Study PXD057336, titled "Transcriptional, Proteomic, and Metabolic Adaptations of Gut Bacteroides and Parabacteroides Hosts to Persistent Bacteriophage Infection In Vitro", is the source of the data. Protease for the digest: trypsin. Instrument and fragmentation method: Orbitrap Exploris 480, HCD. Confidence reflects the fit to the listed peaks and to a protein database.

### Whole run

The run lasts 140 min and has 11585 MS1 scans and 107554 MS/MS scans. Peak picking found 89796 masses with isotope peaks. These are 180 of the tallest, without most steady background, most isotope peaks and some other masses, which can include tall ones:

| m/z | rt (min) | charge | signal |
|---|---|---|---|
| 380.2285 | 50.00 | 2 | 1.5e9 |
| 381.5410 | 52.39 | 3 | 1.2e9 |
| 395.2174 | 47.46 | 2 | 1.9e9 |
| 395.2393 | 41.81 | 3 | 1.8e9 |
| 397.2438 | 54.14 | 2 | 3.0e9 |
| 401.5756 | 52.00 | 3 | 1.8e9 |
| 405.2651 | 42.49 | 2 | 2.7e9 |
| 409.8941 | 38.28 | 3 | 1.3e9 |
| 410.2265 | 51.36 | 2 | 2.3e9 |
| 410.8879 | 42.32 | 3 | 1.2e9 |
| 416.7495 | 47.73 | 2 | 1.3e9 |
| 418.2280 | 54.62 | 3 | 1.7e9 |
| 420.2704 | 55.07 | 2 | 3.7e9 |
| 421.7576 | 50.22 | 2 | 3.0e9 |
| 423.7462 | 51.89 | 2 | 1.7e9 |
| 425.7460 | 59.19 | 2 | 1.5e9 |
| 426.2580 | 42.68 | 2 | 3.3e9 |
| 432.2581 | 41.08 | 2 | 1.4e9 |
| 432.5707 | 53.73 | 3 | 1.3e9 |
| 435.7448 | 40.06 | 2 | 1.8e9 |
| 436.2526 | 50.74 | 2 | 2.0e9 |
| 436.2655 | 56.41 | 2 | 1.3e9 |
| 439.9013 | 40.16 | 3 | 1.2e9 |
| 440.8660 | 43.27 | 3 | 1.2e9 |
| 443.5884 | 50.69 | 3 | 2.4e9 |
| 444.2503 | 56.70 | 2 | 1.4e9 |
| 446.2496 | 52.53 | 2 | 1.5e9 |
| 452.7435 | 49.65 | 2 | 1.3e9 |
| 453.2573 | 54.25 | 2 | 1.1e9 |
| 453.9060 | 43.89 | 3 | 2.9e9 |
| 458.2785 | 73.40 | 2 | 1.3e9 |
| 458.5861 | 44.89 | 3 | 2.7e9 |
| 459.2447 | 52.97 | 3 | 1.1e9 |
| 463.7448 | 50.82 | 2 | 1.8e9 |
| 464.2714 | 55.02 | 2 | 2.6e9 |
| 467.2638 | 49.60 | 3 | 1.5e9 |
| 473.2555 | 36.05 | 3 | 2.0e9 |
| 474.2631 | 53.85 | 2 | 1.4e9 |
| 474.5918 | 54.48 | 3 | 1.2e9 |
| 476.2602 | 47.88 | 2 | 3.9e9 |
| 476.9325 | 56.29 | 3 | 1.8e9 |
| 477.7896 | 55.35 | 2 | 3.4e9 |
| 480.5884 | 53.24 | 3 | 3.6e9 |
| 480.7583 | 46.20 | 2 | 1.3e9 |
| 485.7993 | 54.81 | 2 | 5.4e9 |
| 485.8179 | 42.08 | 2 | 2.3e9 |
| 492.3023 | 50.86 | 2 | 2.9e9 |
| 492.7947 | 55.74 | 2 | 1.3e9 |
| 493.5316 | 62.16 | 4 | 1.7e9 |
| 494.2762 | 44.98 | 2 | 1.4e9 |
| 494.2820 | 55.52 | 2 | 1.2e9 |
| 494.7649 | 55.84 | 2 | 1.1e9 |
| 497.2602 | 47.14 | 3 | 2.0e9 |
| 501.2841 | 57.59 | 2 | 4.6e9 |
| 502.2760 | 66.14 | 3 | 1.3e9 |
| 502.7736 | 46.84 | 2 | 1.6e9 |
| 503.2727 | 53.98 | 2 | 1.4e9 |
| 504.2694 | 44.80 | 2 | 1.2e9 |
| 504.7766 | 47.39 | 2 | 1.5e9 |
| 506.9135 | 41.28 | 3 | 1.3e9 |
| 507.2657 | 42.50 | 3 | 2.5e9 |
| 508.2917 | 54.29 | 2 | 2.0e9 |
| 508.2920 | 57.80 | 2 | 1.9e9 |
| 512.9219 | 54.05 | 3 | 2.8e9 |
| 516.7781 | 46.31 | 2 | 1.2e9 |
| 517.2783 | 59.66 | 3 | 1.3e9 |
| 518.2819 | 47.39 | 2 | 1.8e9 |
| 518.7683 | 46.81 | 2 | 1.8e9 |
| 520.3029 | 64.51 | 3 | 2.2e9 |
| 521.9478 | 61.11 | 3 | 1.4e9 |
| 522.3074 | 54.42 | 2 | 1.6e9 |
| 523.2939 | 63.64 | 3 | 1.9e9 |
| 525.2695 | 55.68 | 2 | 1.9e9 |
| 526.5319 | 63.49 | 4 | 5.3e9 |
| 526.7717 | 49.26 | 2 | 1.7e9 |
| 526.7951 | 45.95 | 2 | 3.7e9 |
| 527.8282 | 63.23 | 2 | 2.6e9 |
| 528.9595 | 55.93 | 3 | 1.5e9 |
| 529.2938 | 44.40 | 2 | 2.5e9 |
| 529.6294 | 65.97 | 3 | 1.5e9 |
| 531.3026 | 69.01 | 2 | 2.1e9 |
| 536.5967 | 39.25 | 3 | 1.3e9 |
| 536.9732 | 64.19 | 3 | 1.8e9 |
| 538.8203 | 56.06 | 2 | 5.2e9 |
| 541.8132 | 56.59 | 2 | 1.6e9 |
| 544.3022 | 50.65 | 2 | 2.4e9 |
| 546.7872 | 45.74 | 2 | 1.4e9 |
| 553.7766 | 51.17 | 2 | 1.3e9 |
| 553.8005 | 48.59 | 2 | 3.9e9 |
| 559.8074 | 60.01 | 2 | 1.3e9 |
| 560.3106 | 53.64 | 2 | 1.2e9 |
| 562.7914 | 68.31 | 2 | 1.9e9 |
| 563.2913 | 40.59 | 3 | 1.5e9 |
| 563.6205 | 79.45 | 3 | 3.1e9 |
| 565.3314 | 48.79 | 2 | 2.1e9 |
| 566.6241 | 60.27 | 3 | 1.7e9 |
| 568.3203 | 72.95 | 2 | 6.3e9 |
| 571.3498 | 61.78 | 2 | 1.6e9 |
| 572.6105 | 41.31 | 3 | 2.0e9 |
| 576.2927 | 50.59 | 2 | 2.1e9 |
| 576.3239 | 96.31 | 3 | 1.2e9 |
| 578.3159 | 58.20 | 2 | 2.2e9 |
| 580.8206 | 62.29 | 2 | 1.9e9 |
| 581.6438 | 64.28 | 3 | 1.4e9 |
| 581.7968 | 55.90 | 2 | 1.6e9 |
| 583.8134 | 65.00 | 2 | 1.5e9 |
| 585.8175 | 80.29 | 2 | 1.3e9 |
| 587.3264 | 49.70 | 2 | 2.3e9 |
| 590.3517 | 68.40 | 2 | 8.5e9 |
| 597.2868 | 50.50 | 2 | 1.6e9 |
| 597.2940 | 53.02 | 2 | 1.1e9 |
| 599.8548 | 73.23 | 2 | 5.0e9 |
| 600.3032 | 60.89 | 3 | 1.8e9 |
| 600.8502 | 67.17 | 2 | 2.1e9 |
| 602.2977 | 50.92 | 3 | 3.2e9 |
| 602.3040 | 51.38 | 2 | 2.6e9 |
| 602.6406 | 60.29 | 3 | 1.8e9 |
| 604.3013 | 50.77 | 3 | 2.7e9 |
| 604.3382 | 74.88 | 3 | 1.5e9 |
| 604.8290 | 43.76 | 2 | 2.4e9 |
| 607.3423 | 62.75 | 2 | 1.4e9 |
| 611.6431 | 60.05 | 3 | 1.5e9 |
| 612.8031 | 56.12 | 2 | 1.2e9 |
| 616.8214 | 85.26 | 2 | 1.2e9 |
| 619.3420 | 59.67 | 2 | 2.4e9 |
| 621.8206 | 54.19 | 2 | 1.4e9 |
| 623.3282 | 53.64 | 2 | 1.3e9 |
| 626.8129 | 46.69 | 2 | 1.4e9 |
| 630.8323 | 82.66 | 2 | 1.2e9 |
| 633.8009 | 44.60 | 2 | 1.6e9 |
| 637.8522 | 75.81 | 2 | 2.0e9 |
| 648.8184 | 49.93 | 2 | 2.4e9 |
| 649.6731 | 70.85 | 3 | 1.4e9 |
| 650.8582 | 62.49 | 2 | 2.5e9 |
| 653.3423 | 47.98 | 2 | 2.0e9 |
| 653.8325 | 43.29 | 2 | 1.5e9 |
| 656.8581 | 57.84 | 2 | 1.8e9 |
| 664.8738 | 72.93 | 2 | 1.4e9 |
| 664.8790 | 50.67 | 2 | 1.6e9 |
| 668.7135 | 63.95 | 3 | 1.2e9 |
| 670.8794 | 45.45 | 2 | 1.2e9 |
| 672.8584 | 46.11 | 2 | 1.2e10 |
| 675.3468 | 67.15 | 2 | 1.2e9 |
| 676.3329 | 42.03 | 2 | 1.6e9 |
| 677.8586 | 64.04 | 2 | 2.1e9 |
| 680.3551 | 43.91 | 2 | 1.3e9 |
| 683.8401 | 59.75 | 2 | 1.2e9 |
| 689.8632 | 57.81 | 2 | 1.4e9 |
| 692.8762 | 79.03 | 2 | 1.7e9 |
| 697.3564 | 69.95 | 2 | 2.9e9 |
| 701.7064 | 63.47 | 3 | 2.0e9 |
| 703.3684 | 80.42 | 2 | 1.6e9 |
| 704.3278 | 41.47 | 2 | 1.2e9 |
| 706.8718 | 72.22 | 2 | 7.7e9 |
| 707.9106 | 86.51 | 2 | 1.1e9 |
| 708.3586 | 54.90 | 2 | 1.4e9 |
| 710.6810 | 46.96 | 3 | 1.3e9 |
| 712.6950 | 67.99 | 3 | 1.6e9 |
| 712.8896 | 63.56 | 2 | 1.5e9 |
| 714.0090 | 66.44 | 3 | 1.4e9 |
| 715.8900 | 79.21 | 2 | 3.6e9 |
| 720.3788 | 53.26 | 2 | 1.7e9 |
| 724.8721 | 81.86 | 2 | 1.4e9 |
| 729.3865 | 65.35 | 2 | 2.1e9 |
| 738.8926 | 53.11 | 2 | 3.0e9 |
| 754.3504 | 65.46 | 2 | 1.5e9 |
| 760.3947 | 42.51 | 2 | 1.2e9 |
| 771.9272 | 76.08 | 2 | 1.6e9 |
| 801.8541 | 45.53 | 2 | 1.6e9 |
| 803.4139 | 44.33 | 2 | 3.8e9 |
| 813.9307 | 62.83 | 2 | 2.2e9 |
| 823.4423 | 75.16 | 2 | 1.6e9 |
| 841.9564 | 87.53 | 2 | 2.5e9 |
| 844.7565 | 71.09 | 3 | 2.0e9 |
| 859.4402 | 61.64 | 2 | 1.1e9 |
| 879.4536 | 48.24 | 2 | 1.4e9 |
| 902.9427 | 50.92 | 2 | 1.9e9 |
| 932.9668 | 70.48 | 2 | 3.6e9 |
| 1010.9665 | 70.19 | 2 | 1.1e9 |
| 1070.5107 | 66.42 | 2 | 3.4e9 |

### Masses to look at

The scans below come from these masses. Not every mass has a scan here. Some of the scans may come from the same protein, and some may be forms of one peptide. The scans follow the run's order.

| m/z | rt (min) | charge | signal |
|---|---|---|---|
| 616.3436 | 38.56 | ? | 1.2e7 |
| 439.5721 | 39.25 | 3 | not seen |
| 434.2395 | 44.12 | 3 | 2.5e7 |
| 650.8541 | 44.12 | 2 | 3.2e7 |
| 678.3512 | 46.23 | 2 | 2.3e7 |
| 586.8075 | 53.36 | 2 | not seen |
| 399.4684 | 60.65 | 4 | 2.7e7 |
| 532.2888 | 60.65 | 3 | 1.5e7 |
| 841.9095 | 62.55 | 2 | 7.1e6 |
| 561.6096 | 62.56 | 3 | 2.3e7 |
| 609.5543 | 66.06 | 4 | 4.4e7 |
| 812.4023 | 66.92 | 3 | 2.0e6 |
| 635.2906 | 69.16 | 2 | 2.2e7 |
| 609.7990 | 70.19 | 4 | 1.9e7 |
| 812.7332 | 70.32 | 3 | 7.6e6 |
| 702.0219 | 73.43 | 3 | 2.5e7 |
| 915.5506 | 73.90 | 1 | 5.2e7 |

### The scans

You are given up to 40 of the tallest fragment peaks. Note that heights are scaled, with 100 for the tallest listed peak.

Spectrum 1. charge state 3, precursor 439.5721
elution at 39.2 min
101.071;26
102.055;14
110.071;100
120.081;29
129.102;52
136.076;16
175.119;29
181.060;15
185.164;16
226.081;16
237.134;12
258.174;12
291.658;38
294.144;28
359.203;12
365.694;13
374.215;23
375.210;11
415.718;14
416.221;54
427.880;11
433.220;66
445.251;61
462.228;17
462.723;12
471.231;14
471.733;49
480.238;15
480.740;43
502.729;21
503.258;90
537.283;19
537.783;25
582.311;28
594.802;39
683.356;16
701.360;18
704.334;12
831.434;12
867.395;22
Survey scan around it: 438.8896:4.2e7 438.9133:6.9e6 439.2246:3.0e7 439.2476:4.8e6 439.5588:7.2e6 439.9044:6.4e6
Best match: KM(+15.99)GVAPTISGPSR (confidence 0.99)
Peak annotations:
ion	m/z
y1	175.119
b6-H2O²⁺	291.658
y3	359.203
y4	416.221
b10-NH3²⁺	471.231
b5	503.258
b6-H2O	582.311
y12²⁺	594.802
b7-H2O	683.356
b7	701.360

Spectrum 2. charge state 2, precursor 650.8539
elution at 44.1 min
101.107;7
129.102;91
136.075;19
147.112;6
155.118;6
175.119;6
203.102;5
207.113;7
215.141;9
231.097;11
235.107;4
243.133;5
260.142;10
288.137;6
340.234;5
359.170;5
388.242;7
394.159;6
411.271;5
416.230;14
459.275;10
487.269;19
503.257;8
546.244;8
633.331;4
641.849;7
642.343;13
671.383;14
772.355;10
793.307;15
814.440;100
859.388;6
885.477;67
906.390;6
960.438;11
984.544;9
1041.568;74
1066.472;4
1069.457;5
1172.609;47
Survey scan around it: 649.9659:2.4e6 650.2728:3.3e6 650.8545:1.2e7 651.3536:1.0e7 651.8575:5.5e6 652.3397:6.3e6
Best match: KMGVAPTISGPSR (confidence 0.99)
Peak annotations:
ion	m/z
a1	101.107
y1	175.119
b2	260.142
internal-MGV	288.137
b4	416.230
a5	459.275
b5	487.269
y5	503.257
parent-H2O²⁺	641.849
parent-NH3²⁺	642.343
y8	814.440
b9	885.477
y10	984.544
y11	1041.568
y12	1172.609
Likely interfering peptide: TEYISC(+57.02)PGC(+57.02)GR, 2+, precursor 650.27. Ions: b2 231.097, b3 394.159, y5 546.244, y7 793.307, y8 906.390, y9 1069.457

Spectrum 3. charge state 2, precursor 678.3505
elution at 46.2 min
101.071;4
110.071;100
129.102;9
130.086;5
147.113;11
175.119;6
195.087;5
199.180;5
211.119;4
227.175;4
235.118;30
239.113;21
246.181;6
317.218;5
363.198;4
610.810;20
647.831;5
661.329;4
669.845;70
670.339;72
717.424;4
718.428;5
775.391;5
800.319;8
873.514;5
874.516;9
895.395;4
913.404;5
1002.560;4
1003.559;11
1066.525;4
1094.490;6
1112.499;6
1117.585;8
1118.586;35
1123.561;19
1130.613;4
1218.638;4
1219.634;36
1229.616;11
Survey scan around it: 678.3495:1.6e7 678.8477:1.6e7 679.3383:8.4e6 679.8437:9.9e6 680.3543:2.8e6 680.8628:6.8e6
Best match: HTDEGVQIISTR (confidence 0.98)
Peak annotations:
ion	m/z
imm Q	101.071
imm H	110.071
y1	175.119
a2	211.119
b2	239.113
y3	363.198
y6	717.424
y8	873.514
y9	1002.560
y10	1117.585
y11	1218.638
Likely interfering peptide: HPGESEYLQAVK, 2+, precursor 679.34. Ions: y1 147.113, b2 235.118, y2 246.181, y3 317.218, b7 800.319, b8 913.404, b10 1112.499, y10 1123.561

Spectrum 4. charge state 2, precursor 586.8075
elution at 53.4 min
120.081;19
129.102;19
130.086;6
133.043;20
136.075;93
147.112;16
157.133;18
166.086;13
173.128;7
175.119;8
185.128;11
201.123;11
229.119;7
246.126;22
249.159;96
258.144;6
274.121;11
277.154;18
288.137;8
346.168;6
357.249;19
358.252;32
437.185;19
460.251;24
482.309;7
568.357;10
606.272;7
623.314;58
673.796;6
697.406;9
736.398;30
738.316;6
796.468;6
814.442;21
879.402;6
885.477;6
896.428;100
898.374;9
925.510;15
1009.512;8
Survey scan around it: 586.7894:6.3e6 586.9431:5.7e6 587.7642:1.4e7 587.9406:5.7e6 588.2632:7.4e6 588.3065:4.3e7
Against scan 2, the neutral mass is about 128.09 Da lighter. The peaks in common include that scan's y1 and y8. Moved by the same mass: that scan's b4 to 288.137 (b3 here).
Best match: MGVAPTISGPSR (confidence 0.90)
Peak annotations:
ion	m/z
y1	175.119
b3	288.137
y8	814.442
y9	885.477
Likely interfering peptide: YIC(+57.02)IYGGAQK, 2+, precursor 586.79. Ions: y1 147.112, b2 277.154, b3 437.185, y5 460.251, y6 623.314, y7 736.398, y8 896.428, y9 1009.512

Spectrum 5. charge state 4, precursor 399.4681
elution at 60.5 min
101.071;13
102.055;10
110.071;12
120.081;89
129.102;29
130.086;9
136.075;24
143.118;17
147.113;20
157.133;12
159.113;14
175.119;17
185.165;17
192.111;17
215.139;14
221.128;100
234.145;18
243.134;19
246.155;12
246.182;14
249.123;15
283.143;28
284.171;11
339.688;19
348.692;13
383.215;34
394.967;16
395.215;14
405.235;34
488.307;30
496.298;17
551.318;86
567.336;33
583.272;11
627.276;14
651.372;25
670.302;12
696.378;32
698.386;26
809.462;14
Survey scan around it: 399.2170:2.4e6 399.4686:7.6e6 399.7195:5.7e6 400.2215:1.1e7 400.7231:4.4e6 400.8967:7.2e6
Best match: QDDKLSVLEAIHAR (confidence 0.99)
Peak annotations:
ion	m/z
a1	101.071
imm E	102.055
imm H	110.071
y1	175.119
y3²⁺	192.111
y2	246.155
y5²⁺	284.171
y6-H2O²⁺	339.688
y6²⁺	348.692
y3	383.215
parent-H2O⁴⁺	394.967
parent-NH3⁴⁺	395.215
y7²⁺	405.235
y4	496.298
y5	567.336
b5-NH3	583.272
b6-NH3	670.302
y6	696.378
y7	809.462

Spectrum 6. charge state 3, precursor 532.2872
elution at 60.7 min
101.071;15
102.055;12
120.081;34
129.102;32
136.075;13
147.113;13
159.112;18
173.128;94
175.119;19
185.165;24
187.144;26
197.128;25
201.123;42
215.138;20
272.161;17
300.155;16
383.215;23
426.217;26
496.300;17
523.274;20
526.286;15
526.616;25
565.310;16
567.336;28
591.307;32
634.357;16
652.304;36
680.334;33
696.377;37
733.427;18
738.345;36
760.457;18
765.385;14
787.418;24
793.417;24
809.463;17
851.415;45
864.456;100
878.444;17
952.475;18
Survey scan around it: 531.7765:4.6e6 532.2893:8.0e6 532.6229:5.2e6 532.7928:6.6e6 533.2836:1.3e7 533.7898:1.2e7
The same neutral mass as scan 5, at another charge and at about the same time. Shared peaks include scan 5's y1, y3, y4, y5, y6 and y7.
Best match: QDDKLSVLEAIHAR (confidence 0.90)
Peak annotations:
ion	m/z
a1	101.071
imm E	102.055
y1	175.119
y3	383.215
y4	496.300
parent-H2O³⁺	526.286
parent-NH3³⁺	526.616
y5	567.336
y6	696.377
y7	809.463
Likely interfering peptide: TVALDYINR, 2+, precursor 532.79. Ions: b2 201.123, b3 272.161, y4 565.310, y5 680.334, y6 793.417, y7 864.456

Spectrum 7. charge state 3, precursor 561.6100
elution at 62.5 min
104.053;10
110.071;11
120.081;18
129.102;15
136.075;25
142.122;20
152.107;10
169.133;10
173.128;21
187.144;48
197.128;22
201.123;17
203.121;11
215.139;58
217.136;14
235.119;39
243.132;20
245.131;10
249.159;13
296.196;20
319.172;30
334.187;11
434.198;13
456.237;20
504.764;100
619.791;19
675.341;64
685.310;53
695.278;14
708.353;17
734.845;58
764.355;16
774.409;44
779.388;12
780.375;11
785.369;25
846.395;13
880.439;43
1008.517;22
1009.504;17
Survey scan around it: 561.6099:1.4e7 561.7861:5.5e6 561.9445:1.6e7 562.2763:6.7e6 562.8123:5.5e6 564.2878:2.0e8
Best match: LTVMDDPHVIGAN(+0.98)GSR (confidence 0.99)
Peak annotations:
ion	m/z
imm M	104.053
imm H	110.071
internal-TV-CO	173.128
a2	187.144
b2-H2O	197.128
internal-TV	201.123
b2	215.139
internal-PH	235.119
b3-H2O	296.196
y3	319.172
internal-PHV	334.187
y4	434.198
y9²⁺	456.237
y10²⁺	504.764
y12²⁺	619.791
y7	675.341
y13²⁺	685.310
y14²⁺	734.845
y8	774.409
y15²⁺	785.369
y10	1008.517

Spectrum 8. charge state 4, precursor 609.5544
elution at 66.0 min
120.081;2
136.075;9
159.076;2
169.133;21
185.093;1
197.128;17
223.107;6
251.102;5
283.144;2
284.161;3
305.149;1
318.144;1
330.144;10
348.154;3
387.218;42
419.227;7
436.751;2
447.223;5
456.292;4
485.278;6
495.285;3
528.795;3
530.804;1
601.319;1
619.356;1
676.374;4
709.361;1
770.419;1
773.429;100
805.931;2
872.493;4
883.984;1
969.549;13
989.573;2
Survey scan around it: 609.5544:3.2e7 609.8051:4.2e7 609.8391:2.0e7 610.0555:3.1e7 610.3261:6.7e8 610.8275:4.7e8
Best match: YFDNEGVATEHRPIFENGVLK (confidence 0.60)
Peak annotations:
ion	m/z
imm F	120.081
imm Y	136.075
a2	283.144
y13²⁺	770.419
y14²⁺	805.931
y16²⁺	883.984
Likely interfering peptide: YSPVPGYPALR, 2+, precursor 610.33. Ions: b2 251.102, b3 348.154, b4 447.223, y4 456.292, y5 619.356, y6 676.374, y7 773.429, y8 872.493, y9 969.549

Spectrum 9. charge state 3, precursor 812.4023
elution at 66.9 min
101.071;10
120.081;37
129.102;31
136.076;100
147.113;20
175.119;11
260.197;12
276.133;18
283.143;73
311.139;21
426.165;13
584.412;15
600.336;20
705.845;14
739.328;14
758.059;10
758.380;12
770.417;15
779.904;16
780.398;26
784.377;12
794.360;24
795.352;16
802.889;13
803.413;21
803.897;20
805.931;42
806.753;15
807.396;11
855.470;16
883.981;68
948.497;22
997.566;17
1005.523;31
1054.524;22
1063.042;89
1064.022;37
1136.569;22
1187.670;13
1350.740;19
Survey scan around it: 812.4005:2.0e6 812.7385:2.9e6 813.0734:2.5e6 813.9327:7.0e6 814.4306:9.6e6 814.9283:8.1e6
Best match: YFDNEGVATEHRPIFENGVLK (confidence 0.99)
Peak annotations:
ion	m/z
imm F	120.081
y1-H2O	129.102
imm Y	136.076
y1	147.113
y2	260.197
a2	283.143
b2	311.139
b3	426.165
y13²⁺	770.417
y14²⁺	805.931
y15²⁺	855.470
y16²⁺	883.981
y17²⁺	948.497
y18²⁺	1005.523
y19-NH3²⁺	1054.524
y19²⁺	1063.042
y20²⁺	1136.569

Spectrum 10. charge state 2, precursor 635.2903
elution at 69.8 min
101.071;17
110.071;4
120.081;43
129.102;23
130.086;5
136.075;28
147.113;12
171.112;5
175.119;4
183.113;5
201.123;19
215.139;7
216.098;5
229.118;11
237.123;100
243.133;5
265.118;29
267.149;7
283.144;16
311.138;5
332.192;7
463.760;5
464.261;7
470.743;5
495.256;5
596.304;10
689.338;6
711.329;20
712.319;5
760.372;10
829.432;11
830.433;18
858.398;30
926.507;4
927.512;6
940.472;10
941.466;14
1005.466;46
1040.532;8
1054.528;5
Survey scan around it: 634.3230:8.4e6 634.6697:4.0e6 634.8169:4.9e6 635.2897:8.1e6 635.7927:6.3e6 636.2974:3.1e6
Best match: TYFFDTYNAK (confidence 0.99)
Peak annotations:
ion	m/z
imm F	120.081
y1-H2O	129.102
y1-NH3	130.086
imm Y	136.075
y1	147.113
y2-NH3	201.123
a2	237.123
b2	265.118
internal-YF-CO	283.144
internal-YF	311.138
y3	332.192
y4	495.256
y5	596.304
y6	711.329
y7	858.398
y8	1005.466

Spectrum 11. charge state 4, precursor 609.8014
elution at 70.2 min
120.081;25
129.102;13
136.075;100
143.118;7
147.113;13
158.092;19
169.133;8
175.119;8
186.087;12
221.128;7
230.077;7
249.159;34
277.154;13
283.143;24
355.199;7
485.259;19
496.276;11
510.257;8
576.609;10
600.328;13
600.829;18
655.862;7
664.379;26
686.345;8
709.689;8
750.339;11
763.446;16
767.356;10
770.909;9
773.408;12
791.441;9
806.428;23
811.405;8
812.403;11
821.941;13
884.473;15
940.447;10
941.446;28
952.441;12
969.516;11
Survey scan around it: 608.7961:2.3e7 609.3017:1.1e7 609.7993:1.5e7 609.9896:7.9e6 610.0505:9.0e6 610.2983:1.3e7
Compared with scan 9, this peptide measures about 0.99 Da heavier. The peaks in common include that scan's y1. Shifted by that mass, divided by the ion's charge: that scan's y13²⁺ to 770.909, y14²⁺ to 806.428, y16²⁺ to 884.473.
Best match: YFDNEGVATEHRPIFEN(+0.98)GVLK (confidence 0.80)
Peak annotations:
ion	m/z
imm F	120.081
y1-H2O	129.102
imm Y	136.075
y1	147.113
a2	283.143
y11²⁺	655.862
y13²⁺	770.909
y14²⁺	806.428
y16²⁺	884.473

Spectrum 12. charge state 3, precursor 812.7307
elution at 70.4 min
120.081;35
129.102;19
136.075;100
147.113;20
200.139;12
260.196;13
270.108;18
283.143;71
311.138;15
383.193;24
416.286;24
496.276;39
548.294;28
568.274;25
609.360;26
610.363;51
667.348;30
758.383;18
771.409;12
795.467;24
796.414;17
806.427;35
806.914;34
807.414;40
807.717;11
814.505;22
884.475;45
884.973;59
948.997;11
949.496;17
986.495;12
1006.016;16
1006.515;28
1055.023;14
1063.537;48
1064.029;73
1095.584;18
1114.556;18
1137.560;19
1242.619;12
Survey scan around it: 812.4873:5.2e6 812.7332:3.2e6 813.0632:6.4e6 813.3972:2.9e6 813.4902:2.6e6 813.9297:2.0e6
Relative to scan 9, the neutral mass is about 0.99 Da heavier. The peaks in common include that scan's b2, y1 and y2. Shifted by that mass, divided by the ion's charge: scan 9's y14²⁺ to 806.427, y16²⁺ to 884.475, y17²⁺ to 948.997, y18²⁺ to 1006.016, y19²⁺ to 1063.537.
Best match: YFDNEGVATEHRPIFEN(+0.98)GVLK (confidence 0.85)
Peak annotations:
ion	m/z
imm F	120.081
y1-H2O	129.102
imm Y	136.075
y1	147.113
y2	260.196
a2	283.143
b2	311.138
y4	416.286
y14²⁺	806.427
y7	807.414
y16²⁺	884.475
y16²⁺ 13C	884.973
y17²⁺	948.997
y17²⁺ 13C	949.496
y18²⁺	1006.016
y18²⁺ 13C	1006.515
y19-NH3²⁺	1055.023
y19²⁺	1063.537

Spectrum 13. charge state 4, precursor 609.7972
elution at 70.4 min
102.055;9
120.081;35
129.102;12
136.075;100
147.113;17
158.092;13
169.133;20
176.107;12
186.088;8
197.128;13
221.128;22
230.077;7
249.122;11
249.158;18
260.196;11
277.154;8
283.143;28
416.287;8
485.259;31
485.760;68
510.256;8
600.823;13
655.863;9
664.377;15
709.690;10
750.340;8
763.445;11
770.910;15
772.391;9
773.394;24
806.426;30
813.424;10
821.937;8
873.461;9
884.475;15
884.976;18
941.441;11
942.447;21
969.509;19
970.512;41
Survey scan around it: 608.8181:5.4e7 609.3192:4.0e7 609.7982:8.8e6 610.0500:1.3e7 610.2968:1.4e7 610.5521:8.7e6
The same neutral mass as scan 12, in a different charge state and at about the same time. The peaks in common include that scan's y1, y2, y4, y14²⁺ and y16²⁺.
Best match: YFDNEGVATEHRPIFEN(+0.98)GVLK (confidence 0.85)
Peak annotations:
ion	m/z
imm E	102.055
imm F	120.081
y1-H2O	129.102
imm Y	136.075
y1	147.113
y2	260.196
a2	283.143
y4	416.287
y11²⁺	655.863
y13²⁺	770.910
y14²⁺	806.426
y16²⁺	884.475
y16²⁺ 13C	884.976

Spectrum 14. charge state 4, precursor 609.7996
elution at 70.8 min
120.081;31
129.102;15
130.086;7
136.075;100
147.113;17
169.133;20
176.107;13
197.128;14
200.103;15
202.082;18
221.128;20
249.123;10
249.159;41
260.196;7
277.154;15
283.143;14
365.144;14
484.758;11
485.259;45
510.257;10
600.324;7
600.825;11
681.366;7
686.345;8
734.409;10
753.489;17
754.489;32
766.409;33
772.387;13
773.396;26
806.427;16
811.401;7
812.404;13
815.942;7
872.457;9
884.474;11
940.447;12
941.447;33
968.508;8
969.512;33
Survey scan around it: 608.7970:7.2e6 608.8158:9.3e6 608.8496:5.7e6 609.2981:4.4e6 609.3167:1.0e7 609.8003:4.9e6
Best match: YFDNEGVATEHRPIFEN(+0.98)GVLK (confidence 0.40)
Peak annotations:
ion	m/z
imm F	120.081
y1-H2O	129.102
y1-NH3	130.086
imm Y	136.075
y1	147.113
y2	260.196
a2	283.143
y14²⁺	806.427
y16²⁺	884.474

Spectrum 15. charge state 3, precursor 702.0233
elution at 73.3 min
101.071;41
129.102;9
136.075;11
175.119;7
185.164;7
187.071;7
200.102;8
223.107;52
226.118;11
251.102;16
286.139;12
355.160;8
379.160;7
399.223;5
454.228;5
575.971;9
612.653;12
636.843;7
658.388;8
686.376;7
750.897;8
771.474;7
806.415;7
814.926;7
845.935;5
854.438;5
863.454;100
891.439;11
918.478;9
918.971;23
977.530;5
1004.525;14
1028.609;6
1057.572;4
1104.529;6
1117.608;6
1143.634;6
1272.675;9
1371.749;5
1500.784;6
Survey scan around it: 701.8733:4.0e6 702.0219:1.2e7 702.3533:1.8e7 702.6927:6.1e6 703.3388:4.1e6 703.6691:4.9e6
Best match: SYQPQEVEDEKIEQLLR (confidence 0.99)
Peak annotations:
ion	m/z
imm Q	101.071
imm Y	136.075
y1	175.119
a2	223.107
internal-QP	226.118
b2	251.102
internal-PQE	355.160
b3	379.160
internal-PQEV	454.228
y14³⁺	575.971
y10²⁺	636.843
y5	658.388
y11²⁺	686.376
y12²⁺	750.897
y6	771.474
y13-NH3²⁺	806.415
y13²⁺	814.926
y14²⁺	863.454
y15-H2O²⁺	918.478
y15-NH3²⁺	918.971
y8	1028.609
y9	1143.634
y10	1272.675
y11	1371.749
y12	1500.784
Likely interfering peptide: GEVIINSSILDDK, 2+, precursor 701.87. Ions: b2 187.071, b3 286.139, b4 399.223, y8 891.439, y9 1004.525, y10 1117.608

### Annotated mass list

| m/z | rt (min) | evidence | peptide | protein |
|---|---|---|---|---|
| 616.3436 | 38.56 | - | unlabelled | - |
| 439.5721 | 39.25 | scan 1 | KM(+15.99)GVAPTISGPSR | TldD/PmbA family protein (A0A139KUP4) |
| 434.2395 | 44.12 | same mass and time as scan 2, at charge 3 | KMGVAPTISGPSR | TldD/PmbA family protein (A0A139KUP4) |
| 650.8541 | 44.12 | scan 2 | KMGVAPTISGPSR | TldD/PmbA family protein (A0A139KUP4) |
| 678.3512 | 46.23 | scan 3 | HTDEGVQIISTR | FMN-binding protein (A0AB37MCP0) |
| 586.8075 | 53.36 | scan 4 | MGVAPTISGPSR | TldD/PmbA family protein (A0A139KUP4) |
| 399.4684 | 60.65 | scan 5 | QDDKLSVLEAIHAR | FMN-binding protein (A0AB37MCP0) |
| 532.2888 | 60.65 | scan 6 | QDDKLSVLEAIHAR | FMN-binding protein (A0AB37MCP0) |
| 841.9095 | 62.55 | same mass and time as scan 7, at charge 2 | LTVMDDPHVIGAN(+0.98)GSR | TldD/PmbA family protein (A0A139KUP4) |
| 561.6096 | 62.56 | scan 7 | LTVMDDPHVIGAN(+0.98)GSR | TldD/PmbA family protein (A0A139KUP4) |
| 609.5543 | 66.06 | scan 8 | YFDNEGVATEHRPIFENGVLK (uncertain) | TldD/PmbA family protein (A0A139KUP4), if the peptide is right |
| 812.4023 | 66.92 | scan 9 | YFDNEGVATEHRPIFENGVLK | TldD/PmbA family protein (A0A139KUP4) |
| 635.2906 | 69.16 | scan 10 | TYFFDTYNAK | TldD/PmbA family protein (A0A139KUP4) |
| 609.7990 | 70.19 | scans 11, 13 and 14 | YFDNEGVATEHRPIFEN(+0.98)GVLK | TldD/PmbA family protein (A0A139KUP4) |
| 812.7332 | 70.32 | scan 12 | YFDNEGVATEHRPIFEN(+0.98)GVLK | TldD/PmbA family protein (A0A139KUP4) |
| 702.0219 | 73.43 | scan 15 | SYQPQEVEDEKIEQLLR | FMN-binding protein (A0AB37MCP0) |
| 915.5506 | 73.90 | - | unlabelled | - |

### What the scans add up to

- Scans 1, 2, 4, 7, 9, 10, 12 and 13: 5 peptides of TldD/PmbA family protein (DWX27_19765, A0A139KUP4, Bacteroides intestinalis). These scans cover residues 280-339 of its 439 residues. Scans 8, 11 and 14 may belong here too.
- Scans 3, 5, 6 and 15: 3 peptides of FMN-binding protein (DWZ32_08655, A0AB37MCP0, Bacteroides intestinalis). These scans cover residues 53-64, 234-247 and 252-268 of its 413 residues.